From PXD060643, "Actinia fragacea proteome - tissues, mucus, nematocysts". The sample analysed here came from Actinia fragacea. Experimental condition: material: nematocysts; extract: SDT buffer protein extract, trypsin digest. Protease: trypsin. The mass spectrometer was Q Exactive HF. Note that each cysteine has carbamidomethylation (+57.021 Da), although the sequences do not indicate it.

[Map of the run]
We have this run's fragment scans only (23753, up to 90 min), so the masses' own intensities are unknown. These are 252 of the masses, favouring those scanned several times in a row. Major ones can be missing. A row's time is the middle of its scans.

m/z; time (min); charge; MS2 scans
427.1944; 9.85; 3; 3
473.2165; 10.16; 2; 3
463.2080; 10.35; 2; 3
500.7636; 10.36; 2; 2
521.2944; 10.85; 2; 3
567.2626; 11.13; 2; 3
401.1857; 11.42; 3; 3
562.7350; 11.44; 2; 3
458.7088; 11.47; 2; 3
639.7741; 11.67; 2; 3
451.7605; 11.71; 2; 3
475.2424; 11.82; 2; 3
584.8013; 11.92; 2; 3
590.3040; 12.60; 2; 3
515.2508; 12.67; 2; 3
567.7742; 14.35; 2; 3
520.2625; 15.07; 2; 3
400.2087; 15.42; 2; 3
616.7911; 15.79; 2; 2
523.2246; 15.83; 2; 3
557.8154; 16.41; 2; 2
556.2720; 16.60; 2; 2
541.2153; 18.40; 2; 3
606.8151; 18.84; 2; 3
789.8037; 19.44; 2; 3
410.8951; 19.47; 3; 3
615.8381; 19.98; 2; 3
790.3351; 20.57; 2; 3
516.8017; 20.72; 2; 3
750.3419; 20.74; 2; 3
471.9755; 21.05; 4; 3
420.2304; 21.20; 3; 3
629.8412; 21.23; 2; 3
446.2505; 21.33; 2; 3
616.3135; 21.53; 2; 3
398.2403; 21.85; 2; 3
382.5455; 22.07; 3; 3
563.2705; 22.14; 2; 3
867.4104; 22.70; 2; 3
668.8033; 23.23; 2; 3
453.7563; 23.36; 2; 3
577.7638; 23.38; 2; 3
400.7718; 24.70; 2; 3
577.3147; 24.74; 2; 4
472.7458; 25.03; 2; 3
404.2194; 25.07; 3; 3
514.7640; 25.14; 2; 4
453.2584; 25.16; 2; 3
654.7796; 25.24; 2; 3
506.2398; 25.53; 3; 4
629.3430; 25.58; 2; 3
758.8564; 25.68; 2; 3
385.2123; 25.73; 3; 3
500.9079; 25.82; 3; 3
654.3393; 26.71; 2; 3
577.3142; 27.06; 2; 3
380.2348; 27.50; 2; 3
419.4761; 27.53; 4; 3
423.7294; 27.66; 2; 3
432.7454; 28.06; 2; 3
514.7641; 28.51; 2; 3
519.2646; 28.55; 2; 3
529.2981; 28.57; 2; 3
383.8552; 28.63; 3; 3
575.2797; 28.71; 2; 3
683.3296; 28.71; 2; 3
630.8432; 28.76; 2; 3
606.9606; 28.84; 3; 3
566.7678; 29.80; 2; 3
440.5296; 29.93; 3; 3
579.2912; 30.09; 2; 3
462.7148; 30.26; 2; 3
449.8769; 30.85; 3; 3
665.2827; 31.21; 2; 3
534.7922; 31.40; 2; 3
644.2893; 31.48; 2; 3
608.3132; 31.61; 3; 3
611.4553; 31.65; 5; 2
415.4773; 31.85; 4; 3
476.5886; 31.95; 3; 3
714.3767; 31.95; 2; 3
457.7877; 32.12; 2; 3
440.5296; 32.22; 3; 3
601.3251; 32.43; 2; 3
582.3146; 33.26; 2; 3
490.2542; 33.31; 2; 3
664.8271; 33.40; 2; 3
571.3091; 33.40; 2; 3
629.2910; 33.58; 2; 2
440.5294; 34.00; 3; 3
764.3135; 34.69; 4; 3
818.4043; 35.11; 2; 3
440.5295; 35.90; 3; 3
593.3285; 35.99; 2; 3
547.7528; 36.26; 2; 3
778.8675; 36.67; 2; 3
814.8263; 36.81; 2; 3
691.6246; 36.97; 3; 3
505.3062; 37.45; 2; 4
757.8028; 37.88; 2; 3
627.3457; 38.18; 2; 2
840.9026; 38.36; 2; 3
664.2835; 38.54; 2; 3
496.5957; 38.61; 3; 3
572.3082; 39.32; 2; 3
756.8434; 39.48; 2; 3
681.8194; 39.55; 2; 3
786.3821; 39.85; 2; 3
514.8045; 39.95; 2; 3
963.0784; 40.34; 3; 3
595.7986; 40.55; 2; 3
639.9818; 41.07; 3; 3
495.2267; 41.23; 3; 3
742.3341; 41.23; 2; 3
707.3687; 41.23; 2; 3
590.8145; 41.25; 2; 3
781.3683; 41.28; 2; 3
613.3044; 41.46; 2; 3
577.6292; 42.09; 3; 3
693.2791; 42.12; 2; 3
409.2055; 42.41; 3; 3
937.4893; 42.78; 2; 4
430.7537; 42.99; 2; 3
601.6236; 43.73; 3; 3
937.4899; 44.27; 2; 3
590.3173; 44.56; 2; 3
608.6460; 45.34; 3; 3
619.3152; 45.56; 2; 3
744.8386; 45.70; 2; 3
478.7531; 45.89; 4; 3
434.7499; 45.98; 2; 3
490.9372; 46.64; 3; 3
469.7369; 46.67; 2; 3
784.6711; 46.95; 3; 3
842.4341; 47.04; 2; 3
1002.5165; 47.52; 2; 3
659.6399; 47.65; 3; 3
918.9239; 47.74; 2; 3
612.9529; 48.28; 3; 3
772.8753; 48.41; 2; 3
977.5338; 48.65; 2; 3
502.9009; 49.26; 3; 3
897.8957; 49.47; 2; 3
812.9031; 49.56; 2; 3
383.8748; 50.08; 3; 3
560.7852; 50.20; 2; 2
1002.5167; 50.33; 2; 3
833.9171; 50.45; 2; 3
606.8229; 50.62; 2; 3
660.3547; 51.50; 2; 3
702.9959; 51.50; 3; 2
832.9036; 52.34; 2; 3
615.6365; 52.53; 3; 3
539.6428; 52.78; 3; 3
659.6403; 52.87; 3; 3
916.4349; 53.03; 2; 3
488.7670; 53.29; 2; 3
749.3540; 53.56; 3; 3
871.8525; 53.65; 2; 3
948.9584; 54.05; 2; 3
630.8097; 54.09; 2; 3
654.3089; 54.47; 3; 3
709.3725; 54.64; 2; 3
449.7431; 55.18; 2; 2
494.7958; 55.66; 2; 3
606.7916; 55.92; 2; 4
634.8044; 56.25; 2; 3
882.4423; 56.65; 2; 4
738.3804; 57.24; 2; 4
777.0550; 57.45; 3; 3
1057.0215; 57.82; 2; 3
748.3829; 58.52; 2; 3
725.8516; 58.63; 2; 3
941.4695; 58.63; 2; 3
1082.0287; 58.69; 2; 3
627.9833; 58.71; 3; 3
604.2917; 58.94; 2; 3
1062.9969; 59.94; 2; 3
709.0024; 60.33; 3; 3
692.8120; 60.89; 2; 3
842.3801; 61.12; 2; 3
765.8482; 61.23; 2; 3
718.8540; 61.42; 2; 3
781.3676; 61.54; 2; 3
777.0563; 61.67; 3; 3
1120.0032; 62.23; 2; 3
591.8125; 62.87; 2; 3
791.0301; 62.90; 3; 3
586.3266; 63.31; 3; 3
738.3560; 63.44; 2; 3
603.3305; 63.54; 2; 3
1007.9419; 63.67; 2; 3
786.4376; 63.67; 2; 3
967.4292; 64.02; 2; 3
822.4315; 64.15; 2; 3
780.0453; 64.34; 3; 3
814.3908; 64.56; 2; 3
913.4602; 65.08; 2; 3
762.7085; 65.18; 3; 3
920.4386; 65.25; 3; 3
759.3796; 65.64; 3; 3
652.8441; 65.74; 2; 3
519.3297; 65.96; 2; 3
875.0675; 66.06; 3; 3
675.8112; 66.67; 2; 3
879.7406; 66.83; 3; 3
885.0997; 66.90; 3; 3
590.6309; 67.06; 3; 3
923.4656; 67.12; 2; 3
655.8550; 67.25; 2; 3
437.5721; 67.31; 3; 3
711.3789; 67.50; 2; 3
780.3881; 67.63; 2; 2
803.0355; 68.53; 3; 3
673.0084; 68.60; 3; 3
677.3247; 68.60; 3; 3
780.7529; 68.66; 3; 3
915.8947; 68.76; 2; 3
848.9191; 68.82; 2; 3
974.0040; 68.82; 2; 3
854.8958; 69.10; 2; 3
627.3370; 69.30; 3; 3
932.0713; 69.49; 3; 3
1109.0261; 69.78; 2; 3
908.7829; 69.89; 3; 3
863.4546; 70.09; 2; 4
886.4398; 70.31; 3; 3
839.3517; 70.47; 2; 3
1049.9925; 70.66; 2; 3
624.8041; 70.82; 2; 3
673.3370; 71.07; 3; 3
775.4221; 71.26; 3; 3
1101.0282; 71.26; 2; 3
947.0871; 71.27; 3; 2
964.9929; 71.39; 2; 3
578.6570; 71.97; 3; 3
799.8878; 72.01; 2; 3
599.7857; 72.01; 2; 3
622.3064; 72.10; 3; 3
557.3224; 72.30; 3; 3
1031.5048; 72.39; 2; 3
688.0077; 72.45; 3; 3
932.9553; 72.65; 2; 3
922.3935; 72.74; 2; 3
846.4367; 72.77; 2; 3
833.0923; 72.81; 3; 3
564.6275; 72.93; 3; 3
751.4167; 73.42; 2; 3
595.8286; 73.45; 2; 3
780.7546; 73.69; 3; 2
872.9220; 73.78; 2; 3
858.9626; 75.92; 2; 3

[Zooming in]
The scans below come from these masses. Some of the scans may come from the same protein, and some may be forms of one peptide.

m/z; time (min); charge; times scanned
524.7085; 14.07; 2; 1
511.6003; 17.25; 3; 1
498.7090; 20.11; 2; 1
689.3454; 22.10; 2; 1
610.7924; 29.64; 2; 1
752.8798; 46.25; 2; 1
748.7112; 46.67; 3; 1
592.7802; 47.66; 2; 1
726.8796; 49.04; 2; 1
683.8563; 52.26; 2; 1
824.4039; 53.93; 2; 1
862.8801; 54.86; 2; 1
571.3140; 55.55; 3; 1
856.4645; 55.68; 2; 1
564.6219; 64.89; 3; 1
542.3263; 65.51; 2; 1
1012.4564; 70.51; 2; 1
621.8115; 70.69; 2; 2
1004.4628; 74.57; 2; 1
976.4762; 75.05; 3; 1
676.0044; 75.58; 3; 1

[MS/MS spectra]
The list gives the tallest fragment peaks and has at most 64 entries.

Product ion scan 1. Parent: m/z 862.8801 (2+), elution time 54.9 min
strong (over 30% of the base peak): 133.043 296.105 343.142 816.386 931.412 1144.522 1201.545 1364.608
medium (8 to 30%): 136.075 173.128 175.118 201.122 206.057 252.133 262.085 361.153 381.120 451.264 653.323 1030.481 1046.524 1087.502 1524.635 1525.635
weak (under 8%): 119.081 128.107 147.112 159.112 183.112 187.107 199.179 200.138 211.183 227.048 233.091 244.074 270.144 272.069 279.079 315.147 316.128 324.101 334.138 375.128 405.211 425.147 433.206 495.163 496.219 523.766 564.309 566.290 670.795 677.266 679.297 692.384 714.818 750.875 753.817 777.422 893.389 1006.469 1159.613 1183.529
Sequences that fit: unknown

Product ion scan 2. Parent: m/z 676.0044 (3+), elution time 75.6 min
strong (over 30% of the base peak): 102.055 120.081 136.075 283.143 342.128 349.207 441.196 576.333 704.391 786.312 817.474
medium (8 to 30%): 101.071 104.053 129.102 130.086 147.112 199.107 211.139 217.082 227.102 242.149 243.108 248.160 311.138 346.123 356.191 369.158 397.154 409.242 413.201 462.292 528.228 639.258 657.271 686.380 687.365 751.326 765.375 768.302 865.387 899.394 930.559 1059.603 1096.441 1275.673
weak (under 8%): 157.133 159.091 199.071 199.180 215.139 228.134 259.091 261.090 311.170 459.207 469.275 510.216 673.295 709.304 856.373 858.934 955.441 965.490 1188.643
Sequences that fit:
1) FYPEDVSEELIQNITTK, almost certain
Source protein: Radixin-like (LOC116303169, A0A6P8INA7, Actinia tenebrosa)
Interpreted peaks: immonium Q 101.07, immonium E 102.06, immonium F 120.08, y1-H2O 129.10, y1-NH3 130.09, immonium Y 136.08, y1 147.11, int SE-H2O 199.07, int PE-CO 199.11, int IT 215.14, int SE 217.08, int PE 227.10, int NI 228.13, int IQ 242.15, int QN 243.11, y2 248.16, int EE 259.09, a2 283.14, b2 311.14, int PED 342.13, int SEE 346.12, y3 349.21, int IQN 356.19, y7²⁺ 409.24, int PEDV 441.20, int SEEL 459.21, y4 462.29, int LIQN 469.28, int PEDVS 528.23, y5 576.33, int PEDVSE 657.27, y6-H2O 686.38, y6-NH3 687.37, y6 704.39, b6 751.33, y7 817.47, y8 930.56, y9 1059.60, b9 1096.44, y10 1188.64, y11 1275.67

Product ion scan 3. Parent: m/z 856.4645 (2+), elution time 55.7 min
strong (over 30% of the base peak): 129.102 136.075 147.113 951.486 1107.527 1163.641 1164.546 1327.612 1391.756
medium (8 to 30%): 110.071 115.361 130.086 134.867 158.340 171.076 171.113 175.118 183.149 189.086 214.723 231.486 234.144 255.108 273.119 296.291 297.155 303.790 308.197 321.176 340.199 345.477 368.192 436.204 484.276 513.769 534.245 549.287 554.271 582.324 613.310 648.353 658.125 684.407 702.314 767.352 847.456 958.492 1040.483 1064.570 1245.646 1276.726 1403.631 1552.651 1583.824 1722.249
Sequences that fit:
1) SAPRPDDVLIVIDSSK, highly likely
Source protein: Collagen alpha-1(XII) chain-like (LOC116295597, A0A6P8HVG4, Actinia tenebrosa)
Interpreted peaks: y1-H2O 129.10, y1-NH3 130.09, y1 147.11, y2 234.14, y3 321.18, y4 436.20, y5 549.29, b11²⁺ 582.32, y6 648.35, precursor-H2O²⁺ 847.46, b9 951.49, b10 1064.57, b11 1163.64, b12 1276.73, b13 1391.76
Probably co-isolated: GGASIYGPTFEDEITR, charge 2, m/z 856.91; its peaks: y1 175.12, b4 273.12, y9 1107.53, y10 1164.55, y11 1327.61

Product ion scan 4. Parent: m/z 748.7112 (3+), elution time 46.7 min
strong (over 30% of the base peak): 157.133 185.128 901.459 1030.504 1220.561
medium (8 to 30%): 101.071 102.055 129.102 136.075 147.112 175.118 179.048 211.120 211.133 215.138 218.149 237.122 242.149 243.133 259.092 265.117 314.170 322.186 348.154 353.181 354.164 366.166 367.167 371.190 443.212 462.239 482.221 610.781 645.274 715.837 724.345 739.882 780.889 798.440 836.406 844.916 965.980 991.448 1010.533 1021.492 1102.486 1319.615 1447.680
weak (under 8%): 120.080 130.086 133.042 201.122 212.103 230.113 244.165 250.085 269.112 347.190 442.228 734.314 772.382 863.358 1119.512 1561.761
Sequences that fit:
1) ALEELQLQVTQKEEEEEAK, almost certain
Source protein: Radixin-like (LOC116303169, A0A6P8INA7, Actinia tenebrosa)
Interpreted peaks: immonium Q 101.07, immonium E 102.06, y1-H2O 129.10, y1-NH3 130.09, y1 147.11, a2 157.13, b2 185.13, y2-NH3 201.12, int TQ-H2O 212.10, int LE-CO 215.14, y2 218.15, int TQ 230.11, int LQ 242.15, int LE 243.13, int EE 259.09, b3 314.17, y3 347.19, int ELQ-H2O 353.18, int ELQ 371.19, b4 443.21, y10²⁺ 610.78, y12-NH3²⁺ 715.84, y12²⁺ 724.35, y6 734.31, y13-NH3²⁺ 772.38, y13²⁺ 780.89, y14-NH3²⁺ 836.41, y14²⁺ 844.92, y7 863.36, y15²⁺ 901.46, y16²⁺ 965.98, y8 991.45, y17-H2O²⁺ 1021.49, y17²⁺ 1030.50, y9-NH3 1102.49, y9 1119.51, y10 1220.56, y11 1319.62, y12 1447.68

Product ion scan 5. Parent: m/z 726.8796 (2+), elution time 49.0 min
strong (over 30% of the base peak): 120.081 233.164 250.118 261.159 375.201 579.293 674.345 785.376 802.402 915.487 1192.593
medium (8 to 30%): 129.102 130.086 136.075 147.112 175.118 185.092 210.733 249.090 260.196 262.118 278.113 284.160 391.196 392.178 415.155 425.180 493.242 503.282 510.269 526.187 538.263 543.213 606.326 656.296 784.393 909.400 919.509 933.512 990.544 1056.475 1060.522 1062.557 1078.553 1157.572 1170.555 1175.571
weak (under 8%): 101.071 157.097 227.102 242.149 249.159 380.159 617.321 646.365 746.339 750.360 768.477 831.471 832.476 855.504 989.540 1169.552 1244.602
Sequences that fit:
1) LFNYIQGNNEIK, almost certain
Source protein: Heme-binding protein 1 (LOC116289533, A0A6P8HB42, Actinia tenebrosa)
Interpreted peaks: immonium Q 101.07, immonium F 120.08, y1-H2O 129.10, y1-NH3 130.09, immonium Y 136.08, y1 147.11, a2 233.16, int IQ 242.15, int NY-CO 250.12, y2 260.20, b2 261.16, int FN 262.12, int NY 278.11, b3 375.20, int NYI 391.20, int GNNE 415.16, int FNY 425.18, y4 503.28, a4 510.27, b4 538.26, y5 617.32, y6 674.35, y7-H2O 784.39, y7-NH3 785.38, y7 802.40, y8 915.49, y9 1078.55, y10 1192.59

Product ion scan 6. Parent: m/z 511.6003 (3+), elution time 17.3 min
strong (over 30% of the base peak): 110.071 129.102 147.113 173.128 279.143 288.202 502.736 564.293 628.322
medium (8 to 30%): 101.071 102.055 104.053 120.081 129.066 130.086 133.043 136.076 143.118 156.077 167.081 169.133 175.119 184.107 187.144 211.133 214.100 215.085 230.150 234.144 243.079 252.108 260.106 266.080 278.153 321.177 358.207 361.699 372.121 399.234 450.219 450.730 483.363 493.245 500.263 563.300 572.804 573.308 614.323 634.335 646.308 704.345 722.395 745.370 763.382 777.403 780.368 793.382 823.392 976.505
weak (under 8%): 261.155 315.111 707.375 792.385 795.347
Sequences that fit:
1) RREDTIEVQQMK, almost certain
Source protein: Radixin-like (LOC116303169, A0A6P8INA7, Actinia tenebrosa)
Interpreted peaks: immonium Q 101.07, immonium E 102.06, immonium M 104.05, y1-H2O 129.10, y1-NH3 130.09, y1 147.11, y2 278.15, b4²⁺ 279.14, b7²⁺ 450.73, b8²⁺ 500.26, b9²⁺ 564.29, b10²⁺ 628.32, y8 976.51

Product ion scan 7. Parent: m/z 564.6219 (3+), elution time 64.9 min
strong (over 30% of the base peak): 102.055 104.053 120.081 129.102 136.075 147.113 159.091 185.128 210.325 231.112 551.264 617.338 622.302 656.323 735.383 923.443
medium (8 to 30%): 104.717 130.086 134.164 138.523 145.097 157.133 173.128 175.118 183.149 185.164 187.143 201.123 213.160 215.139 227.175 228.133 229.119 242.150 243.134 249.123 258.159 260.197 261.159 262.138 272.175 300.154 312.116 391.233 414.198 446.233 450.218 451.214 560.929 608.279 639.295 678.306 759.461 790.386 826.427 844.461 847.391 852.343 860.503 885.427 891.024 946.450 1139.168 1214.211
Sequences that fit:
1) IEGINELGMLATSTDK, almost certain
Source protein: Collagen alpha-1(XII) chain-like (LOC116295597, A0A6P8HVG4, Actinia tenebrosa)
Interpreted peaks: immonium E 102.06, immonium M 104.05, y1-H2O 129.10, y1-NH3 130.09, y1 147.11, a2 215.14, b2 243.13, y2 262.14, b3 300.15, int EGIN 414.20, y4 450.22, y5 551.26, y6 622.30, b6-NH3 639.30, b6 656.32, y7 735.38, b8 826.43, y9 923.44

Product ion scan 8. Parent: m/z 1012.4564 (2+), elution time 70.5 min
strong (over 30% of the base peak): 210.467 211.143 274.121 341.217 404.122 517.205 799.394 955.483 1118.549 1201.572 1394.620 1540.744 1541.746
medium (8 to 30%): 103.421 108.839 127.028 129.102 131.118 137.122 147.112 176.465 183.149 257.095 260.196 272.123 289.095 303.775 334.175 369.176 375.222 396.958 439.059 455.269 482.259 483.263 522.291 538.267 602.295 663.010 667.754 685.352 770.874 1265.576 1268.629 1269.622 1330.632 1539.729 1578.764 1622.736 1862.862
Sequences that fit:
1) ICQDLEM(ox)YGVNYFDIK, almost certain
Source protein: a variant or close relative of Radixin-like (LOC116303169, A0A6P8INA7, Actinia tenebrosa)
Interpreted peaks: y1-H2O 129.10, y1 147.11, y2 260.20, b2 274.12, y3 375.22, int CQD 404.12, b4 517.21, y4 522.29, y5 685.35, y6 799.39, y8 955.48, y9 1118.55, y10 1265.58, y11-CH4SO 1330.63, y11 1394.62, y13 1622.74

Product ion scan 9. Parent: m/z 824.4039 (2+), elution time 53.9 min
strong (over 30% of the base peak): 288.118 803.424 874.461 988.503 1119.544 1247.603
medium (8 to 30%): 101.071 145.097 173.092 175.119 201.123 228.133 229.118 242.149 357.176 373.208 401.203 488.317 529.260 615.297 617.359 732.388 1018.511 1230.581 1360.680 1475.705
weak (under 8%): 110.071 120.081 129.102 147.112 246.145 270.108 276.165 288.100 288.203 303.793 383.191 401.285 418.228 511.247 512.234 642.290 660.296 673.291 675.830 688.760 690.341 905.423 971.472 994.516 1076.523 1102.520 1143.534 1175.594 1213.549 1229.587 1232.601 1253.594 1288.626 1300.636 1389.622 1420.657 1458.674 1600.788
Sequences that fit:
1) TADLQMNAADESLLR, almost certain
Source protein: Radixin-like (LOC116303169, A0A6P8INA7, Actinia tenebrosa)
Interpreted peaks: immonium Q 101.07, a2 145.10, b2 173.09, y1 175.12, int SL 201.12, int DL 229.12, int LQ 242.15, b3-H2O 270.11, b3 288.12, y2 288.20, int DLQ 357.18, a4 373.21, b4-H2O 383.19, b4 401.20, y3 401.29, y4 488.32, b5-H2O 511.25, b5-NH3 512.23, b5 529.26, y11-H2O²⁺ 615.30, y5 617.36, b6-H2O 642.29, b6 660.30, y6 732.39, y7 803.42, y8 874.46, y9-NH3 971.47, y9 988.50, y10-NH3 1102.52, y10 1119.54, y11-H2O 1229.59, y11-NH3 1230.58, y11 1247.60, y12 1360.68, y13-NH3 1458.67, y13 1475.71

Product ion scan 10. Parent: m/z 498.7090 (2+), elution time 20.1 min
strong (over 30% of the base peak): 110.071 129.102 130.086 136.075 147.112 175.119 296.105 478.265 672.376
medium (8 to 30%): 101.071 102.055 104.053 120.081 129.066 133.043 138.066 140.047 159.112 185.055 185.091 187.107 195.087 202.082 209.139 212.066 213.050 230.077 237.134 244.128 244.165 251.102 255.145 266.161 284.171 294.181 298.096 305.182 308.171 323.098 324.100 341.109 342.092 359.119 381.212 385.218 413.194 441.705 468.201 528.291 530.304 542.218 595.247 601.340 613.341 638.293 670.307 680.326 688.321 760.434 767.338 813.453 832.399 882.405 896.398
Sequences that fit:
1) DNECPSFK, almost certain
Source protein: Heme-binding protein 1 (LOC116289533, A0A6P8HB42, Actinia tenebrosa)
Interpreted peaks: immonium E 102.06, immonium F 120.08, y1-H2O 129.10, y1-NH3 130.09, immonium C(cam) 133.04, y1 147.11, a2 202.08, b2-H2O 212.07, b2-NH3 213.05, b2 230.08, y2 294.18, b3-H2O 341.11, b3-NH3 342.09, b3 359.12, y3 381.21, y4 478.27, y5 638.29, y6 767.34

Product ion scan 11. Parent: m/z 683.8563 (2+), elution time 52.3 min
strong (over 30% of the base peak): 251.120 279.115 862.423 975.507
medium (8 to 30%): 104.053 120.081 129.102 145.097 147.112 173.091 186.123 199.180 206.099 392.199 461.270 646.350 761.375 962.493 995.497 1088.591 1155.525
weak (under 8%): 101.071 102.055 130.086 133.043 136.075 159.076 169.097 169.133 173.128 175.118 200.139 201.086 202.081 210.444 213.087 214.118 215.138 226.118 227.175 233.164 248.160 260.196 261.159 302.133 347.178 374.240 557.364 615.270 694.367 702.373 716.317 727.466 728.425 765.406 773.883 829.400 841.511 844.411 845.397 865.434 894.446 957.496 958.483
Sequences that fit:
1) MFILTDGQSNIK, almost certain
Source protein: Collagen alpha-1(XII) chain-like (LOC116295597, A0A6P8HVG4, Actinia tenebrosa)
Interpreted peaks: immonium Q 101.07, immonium M 104.05, immonium F 120.08, y1-H2O 129.10, y1-NH3 130.09, y1 147.11, int IL-CO 199.18, int SN 202.08, int LT 215.14, int IL 227.18, int FI-CO 233.16, a2 251.12, y2 260.20, int FI 261.16, b2 279.12, y3 374.24, b3 392.20, y4 461.27, y6 646.35, y7 761.38, y8-H2O 844.41, y8-NH3 845.40, y8 862.42, y9-H2O 957.50, y9-NH3 958.48, y9 975.51, y10 1088.59
Probably co-isolated: NVCTEAGMFAIR, charge 2, m/z 684.82; its peaks: y1 175.12, b2 214.12, y6 694.37, y7 765.41, y8 894.45, y9 995.50, y10 1155.53

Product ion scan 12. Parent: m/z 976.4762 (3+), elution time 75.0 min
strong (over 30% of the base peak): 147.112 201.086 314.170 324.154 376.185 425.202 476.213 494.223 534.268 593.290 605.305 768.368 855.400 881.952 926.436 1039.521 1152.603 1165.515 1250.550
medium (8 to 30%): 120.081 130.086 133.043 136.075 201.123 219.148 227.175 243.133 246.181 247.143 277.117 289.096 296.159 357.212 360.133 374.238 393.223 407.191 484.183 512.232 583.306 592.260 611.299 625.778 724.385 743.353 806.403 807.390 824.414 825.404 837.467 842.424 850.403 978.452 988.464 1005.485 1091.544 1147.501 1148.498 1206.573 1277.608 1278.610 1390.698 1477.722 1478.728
Sequences that fit:
1) EAILNDSVYCPPETSVLLASYACQVK, almost certain
Source protein: a variant or close relative of Radixin-like (LOC116303169, A0A6P8INA7, Actinia tenebrosa)
Interpreted peaks: y1-NH3 130.09, immonium C(cam) 133.04, immonium Y 136.08, y1 147.11, b2 201.09, int IL 227.18, y2 246.18, int CQ 289.10, b3-H2O 296.16, b3 314.17, int PPE 324.15, y3-NH3 357.21, int ACQ 360.13, y3 374.24, int PPET 425.20, int CPPE 484.18, int PPETS 512.23, y4 534.27, y5 605.31, int PPETSV 611.30, b7 743.35, y6 768.37, b8-H2O 824.41, b8 842.42, y7 855.40, y16²⁺ 881.95, y8 926.44, b9-NH3 988.46, b9 1005.49, y9 1039.52, b10-H2O 1147.50, b10-NH3 1148.50, y10 1152.60, b10 1165.52

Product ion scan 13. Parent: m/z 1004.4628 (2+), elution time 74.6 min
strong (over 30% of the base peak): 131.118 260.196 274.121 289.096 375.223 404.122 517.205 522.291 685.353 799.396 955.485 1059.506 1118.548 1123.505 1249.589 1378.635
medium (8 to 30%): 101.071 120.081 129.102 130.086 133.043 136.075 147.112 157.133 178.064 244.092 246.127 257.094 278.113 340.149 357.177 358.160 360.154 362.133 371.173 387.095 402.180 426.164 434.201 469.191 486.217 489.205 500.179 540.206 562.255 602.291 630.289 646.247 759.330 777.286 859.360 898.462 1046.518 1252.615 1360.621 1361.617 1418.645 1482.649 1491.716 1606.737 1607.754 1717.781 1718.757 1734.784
Compared with scan 8, this peptide measures about 15.99 Da lighter. The peaks in common include that scan's y1, y2, y3, y4, y5, y6, y8 and y9. Shifted by that mass: that scan's y10 to 1249.59, y11 to 1378.64, y13 to 1606.74.
Sequences that fit:
1) ICQDLEMYGVNYFDIK, almost certain
Source protein: a variant or close relative of Radixin-like (LOC116303169, A0A6P8INA7, Actinia tenebrosa)
Interpreted peaks: immonium Q 101.07, immonium F 120.08, y1-H2O 129.10, y1-NH3 130.09, immonium C(cam) 133.04, immonium Y 136.08, y1 147.11, int QD 244.09, a2 246.13, y2 260.20, b2 274.12, int NY 278.11, int CQ 289.10, int DLE-H2O 340.15, int QDL 357.18, int DLE 358.16, y3 375.22, b3 402.18, int CQD 404.12, int YFD 426.16, int YGVN 434.20, int QDLE 486.22, b4-NH3 500.18, b4 517.21, y4 522.29, int NYFD 540.21, a5 602.29, b5 630.29, y5 685.35, b6 759.33, y6 799.40, y7 898.46, y8 955.49, y9 1118.55, y10 1249.59, y11-H2O 1360.62, y11-H2O iso1 1361.62, y11 1378.64, y12 1491.72, y13 1606.74, y13 iso1 1607.75, y14-NH3 1717.78, y14 1734.78

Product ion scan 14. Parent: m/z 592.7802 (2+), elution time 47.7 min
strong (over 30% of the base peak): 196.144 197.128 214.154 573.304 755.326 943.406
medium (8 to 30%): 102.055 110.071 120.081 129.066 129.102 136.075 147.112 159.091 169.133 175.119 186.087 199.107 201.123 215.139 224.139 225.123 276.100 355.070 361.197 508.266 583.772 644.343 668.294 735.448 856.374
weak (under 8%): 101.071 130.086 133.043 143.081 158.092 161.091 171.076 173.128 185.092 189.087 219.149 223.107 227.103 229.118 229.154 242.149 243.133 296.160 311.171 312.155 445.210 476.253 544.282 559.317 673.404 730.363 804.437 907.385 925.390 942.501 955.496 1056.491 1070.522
Sequences that fit:
1) QISTSCFWR, almost certain
Source protein: Heme-binding protein 1 (LOC116289533, A0A6P8HB42, Actinia tenebrosa)
Interpreted peaks: a1 101.07, immonium F 120.08, immonium C(cam) 133.04, y1-NH3 158.09, immonium W 159.09, int ST-CO 161.09, int ST-H2O 171.08, int IS-CO 173.13, y1 175.12, int ST 189.09, int IS 201.12, a2 214.15, b2-H2O 224.14, b2-NH3 225.12, b2 242.15, b3-H2O 311.17, b3-NH3 312.16, y2 361.20, y3 508.27, precursor-H2O²⁺ 583.77, y4 668.29, y5 755.33, y6 856.37, y7-H2O 925.39, y7 943.41, y8 1056.49

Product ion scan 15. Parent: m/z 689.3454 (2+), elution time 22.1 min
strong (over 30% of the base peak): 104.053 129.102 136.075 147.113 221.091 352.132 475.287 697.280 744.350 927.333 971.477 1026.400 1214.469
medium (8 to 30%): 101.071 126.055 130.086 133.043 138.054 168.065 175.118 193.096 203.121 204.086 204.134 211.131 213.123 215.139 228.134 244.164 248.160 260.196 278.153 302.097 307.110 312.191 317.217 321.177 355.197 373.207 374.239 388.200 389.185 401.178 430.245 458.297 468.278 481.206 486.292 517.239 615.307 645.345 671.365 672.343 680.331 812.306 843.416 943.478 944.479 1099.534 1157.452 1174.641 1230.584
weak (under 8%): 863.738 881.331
Sequences that fit:
1) REDTIEVQQMK selected as M+1, almost certain
Source protein: Radixin-like (LOC116303169, A0A6P8INA7, Actinia tenebrosa)
Interpreted peaks: immonium Q 101.07, immonium M 104.05, y1-H2O 129.10, y1-NH3 130.09, y1 147.11, y2 278.15, y3-H2O 388.20, y3-NH3 389.19, b3 401.18, y4-NH3 517.24, b5 615.31, precursor-NH3²⁺ 680.33, b6 744.35, b7 843.42, a8 943.48, a8 iso1 944.48, b8 971.48, b9 1099.53, b10 1230.58

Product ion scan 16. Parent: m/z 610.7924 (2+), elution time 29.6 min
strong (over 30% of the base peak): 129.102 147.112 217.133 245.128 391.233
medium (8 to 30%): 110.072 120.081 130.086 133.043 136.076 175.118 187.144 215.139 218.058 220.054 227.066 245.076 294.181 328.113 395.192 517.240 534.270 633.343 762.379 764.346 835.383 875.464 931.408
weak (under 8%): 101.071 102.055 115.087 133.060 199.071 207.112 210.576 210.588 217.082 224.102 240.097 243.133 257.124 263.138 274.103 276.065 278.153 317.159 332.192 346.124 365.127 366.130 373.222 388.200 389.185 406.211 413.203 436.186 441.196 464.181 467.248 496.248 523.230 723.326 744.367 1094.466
Sequences that fit:
1) EDTIEVQQMK, almost certain
Source protein: Radixin-like (LOC116303169, A0A6P8INA7, Actinia tenebrosa)
Interpreted peaks: immonium Q 101.07, a1 102.06, y1-H2O 129.10, y1-NH3 130.09, y1 147.11, a2 217.08, b2-H2O 227.07, b2 245.08, y2 278.15, b3-H2O 328.11, b3 346.12, y3-H2O 388.20, y3-NH3 389.19, y3 406.21, b4-H2O 441.20, y4-NH3 517.24, y4 534.27, y5 633.34, y6-H2O 744.37, y6 762.38, y7 875.46

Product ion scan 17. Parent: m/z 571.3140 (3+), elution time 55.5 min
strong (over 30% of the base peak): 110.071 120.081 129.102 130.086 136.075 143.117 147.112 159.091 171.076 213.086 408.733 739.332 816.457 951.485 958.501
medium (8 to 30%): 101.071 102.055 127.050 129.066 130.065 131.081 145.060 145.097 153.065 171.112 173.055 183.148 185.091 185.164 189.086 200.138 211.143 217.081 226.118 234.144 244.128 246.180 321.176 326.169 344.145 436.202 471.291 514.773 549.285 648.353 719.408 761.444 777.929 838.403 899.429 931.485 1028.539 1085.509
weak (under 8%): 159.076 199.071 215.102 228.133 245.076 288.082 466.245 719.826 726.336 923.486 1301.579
The same neutral mass as scan 3, in a different charge state and at about the same time. The peaks in common include that scan's b9, y1, y2, y3, y4, y5 and y6.
Sequences that fit:
1) SAPRPDDVLIVIDSSK, almost certain
Source protein: Collagen alpha-1(XII) chain-like (LOC116295597, A0A6P8HVG4, Actinia tenebrosa)
Interpreted peaks: y1-H2O 129.10, y1-NH3 130.09, a2 131.08, y1 147.11, b2 159.08, a3 228.13, y2 234.14, y3 321.18, y4 436.20, y5 549.29, y6 648.35, b7 739.33, y7 761.44, b8 838.40, a9 923.49, b9 951.49

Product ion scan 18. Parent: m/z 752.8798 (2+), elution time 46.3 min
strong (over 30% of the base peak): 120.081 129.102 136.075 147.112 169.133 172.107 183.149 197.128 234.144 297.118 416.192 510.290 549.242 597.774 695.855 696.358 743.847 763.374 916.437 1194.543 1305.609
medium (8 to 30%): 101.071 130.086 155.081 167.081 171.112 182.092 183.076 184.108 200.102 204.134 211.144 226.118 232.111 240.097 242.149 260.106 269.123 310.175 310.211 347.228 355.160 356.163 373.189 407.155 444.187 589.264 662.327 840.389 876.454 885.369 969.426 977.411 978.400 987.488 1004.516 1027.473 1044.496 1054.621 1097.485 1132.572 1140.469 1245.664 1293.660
Sequences that fit:
1) QMLQQLTIGCQGK, highly likely
Source protein: Uncharacterized protein LOC116299476 (LOC116299476, A0A6P8I5Y0, Actinia tenebrosa)
Interpreted peaks: a1 101.07, y1-H2O 129.10, y1-NH3 130.09, y1 147.11, y2 204.13, a2 232.11, b2 260.11, b3-NH3 356.16, b3 373.19, y5 549.24, y6 662.33, y7 763.37, y8 876.45, y9-NH3 987.49, y9 1004.52, y10 1132.57, y11 1245.66

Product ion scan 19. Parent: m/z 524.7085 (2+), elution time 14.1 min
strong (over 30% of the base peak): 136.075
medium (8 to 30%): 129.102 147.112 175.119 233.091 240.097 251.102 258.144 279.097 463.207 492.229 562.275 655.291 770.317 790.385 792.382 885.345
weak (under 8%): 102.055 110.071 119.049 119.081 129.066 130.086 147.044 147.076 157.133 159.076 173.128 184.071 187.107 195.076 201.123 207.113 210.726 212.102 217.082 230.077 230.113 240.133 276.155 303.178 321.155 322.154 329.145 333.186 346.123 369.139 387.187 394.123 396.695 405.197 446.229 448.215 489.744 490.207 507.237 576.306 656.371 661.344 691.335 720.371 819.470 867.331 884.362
Sequences that fit:
1) YDDYSEEK, almost certain
Source protein: Radixin-like (LOC116303169, A0A6P8INA7, Actinia tenebrosa)
Interpreted peaks: immonium E 102.06, y1-H2O 129.10, y1-NH3 130.09, immonium Y 136.08, y1 147.11, int SE 217.08, a2 251.10, y2-H2O 258.14, y2 276.16, b2 279.10, int SEE 346.12, y3-H2O 387.19, b3 394.12, y3 405.20, y4 492.23, y5 655.29, y6 770.32, y7-H2O 867.33, y7 885.35

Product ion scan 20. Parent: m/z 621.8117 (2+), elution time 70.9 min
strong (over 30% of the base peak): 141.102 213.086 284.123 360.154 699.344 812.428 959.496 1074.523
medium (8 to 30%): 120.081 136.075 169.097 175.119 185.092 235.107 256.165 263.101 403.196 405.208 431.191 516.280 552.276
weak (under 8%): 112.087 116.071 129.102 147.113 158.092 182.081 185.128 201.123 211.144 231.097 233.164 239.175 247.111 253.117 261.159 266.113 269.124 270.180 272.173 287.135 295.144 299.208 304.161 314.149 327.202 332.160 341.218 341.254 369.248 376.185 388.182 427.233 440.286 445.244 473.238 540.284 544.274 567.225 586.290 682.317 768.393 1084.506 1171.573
Sequences that fit:
1) APDFIFFTER, almost certain
Source protein: a variant or close relative of Radixin-like (LOC116303169, A0A6P8INA7, Actinia tenebrosa)
Interpreted peaks: immonium R-NH3 112.09, immonium F 120.08, a2 141.10, y1-NH3 158.09, b2 169.10, y1 175.12, int PD-CO 185.09, int PD 213.09, int TE 231.10, int FI-CO 233.16, int DF-CO 235.11, int FI 261.16, int DF 263.10, b3-H2O 266.11, b3 284.12, y2-NH3 287.14, int FF 295.14, y2 304.16, int PDF 360.15, int DFI 376.19, y3-NH3 388.18, a4 403.20, y3 405.21, b4 431.19, int PDFI 473.24, a5 516.28, b5 544.27, y4 552.28, y9²⁺ 586.29, y5-NH3 682.32, y5 699.34, y6 812.43, y7 959.50, y8 1074.52, y9 1171.57

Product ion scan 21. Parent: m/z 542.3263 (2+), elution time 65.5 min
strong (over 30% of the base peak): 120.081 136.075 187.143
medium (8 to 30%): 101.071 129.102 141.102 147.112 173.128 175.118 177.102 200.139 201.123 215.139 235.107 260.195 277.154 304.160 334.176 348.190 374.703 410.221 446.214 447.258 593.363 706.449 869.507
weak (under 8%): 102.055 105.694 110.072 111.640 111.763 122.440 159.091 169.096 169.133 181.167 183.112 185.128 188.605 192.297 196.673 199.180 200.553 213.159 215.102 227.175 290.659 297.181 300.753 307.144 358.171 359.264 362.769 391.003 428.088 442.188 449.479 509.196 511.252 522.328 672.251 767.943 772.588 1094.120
Sequences that fit:
1) TLYLAYVLK, almost certain
Source protein: Collagen alpha-1(XII) chain-like (LOC116295597, A0A6P8HVG4, Actinia tenebrosa)
Interpreted peaks: y1-H2O 129.10, immonium Y 136.08, y1 147.11, a2 187.14, b2 215.14, y2 260.20, y5²⁺ 297.18, int AYV 334.18, int YLA 348.19, y3 359.26, int LAYV 447.26, int YLAY 511.25, y4 522.33, y5 593.36, y6 706.45, y7 869.51

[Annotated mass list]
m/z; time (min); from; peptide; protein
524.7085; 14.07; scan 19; YDDYSEEK; Radixin-like (A0A6P8INA7)
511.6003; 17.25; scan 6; RREDTIEVQQMK; Radixin-like (A0A6P8INA7)
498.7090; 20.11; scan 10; DNECPSFK; Heme-binding protein 1 (A0A6P8HB42)
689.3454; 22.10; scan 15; REDTIEVQQMK selected as M+1; Radixin-like (A0A6P8INA7)
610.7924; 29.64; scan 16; EDTIEVQQMK; Radixin-like (A0A6P8INA7)
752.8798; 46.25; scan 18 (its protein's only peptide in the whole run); QMLQQLTIGCQGK; Uncharacterized protein LOC116299476 (A0A6P8I5Y0) (rests on one peptide)
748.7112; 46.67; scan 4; ALEELQLQVTQKEEEEEAK; Radixin-like (A0A6P8INA7)
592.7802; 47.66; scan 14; QISTSCFWR; Heme-binding protein 1 (A0A6P8HB42)
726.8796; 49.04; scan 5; LFNYIQGNNEIK; Heme-binding protein 1 (A0A6P8HB42)
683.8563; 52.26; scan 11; MFILTDGQSNIK; Collagen alpha-1(XII) chain-like (A0A6P8HVG4)
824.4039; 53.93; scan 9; TADLQMNAADESLLR; Radixin-like (A0A6P8INA7)
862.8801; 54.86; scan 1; unassigned; -
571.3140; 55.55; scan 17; SAPRPDDVLIVIDSSK; Collagen alpha-1(XII) chain-like (A0A6P8HVG4)
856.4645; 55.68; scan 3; SAPRPDDVLIVIDSSK; Collagen alpha-1(XII) chain-like (A0A6P8HVG4)
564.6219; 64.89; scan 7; IEGINELGMLATSTDK; Collagen alpha-1(XII) chain-like (A0A6P8HVG4)
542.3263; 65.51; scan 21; TLYLAYVLK; Collagen alpha-1(XII) chain-like (A0A6P8HVG4)
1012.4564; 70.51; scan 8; ICQDLEM(ox)YGVNYFDIK; a variant or close relative of Radixin-like (A0A6P8INA7)
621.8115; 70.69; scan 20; APDFIFFTER; a variant or close relative of Radixin-like (A0A6P8INA7)
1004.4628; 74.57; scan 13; ICQDLEMYGVNYFDIK; a variant or close relative of Radixin-like (A0A6P8INA7)
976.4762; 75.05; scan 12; EAILNDSVYCPPETSVLLASYACQVK; a variant or close relative of Radixin-like (A0A6P8INA7)
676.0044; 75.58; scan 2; FYPEDVSEELIQNITTK; Radixin-like (A0A6P8INA7)

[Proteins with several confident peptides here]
- Scans 2, 4, 6, 8, 9, 12, 13, 15, 16, 19 and 20: 10 peptides of Radixin-like (LOC116303169, A0A6P8INA7, Actinia tenebrosa) or of its close relatives.
- Scans 3, 7, 11, 17 and 21: 4 peptides of Collagen alpha-1(XII) chain-like (LOC116295597, A0A6P8HVG4, Actinia tenebrosa). These scans cover residues 62-77, 167-178, 182-190 and 205-220 of its 250 residues.
- Scans 5, 10 and 14: 3 peptides of Heme-binding protein 1 (LOC116289533, A0A6P8HB42, Actinia tenebrosa). These scans cover residues 123-130 and 163-183 of its 307 residues.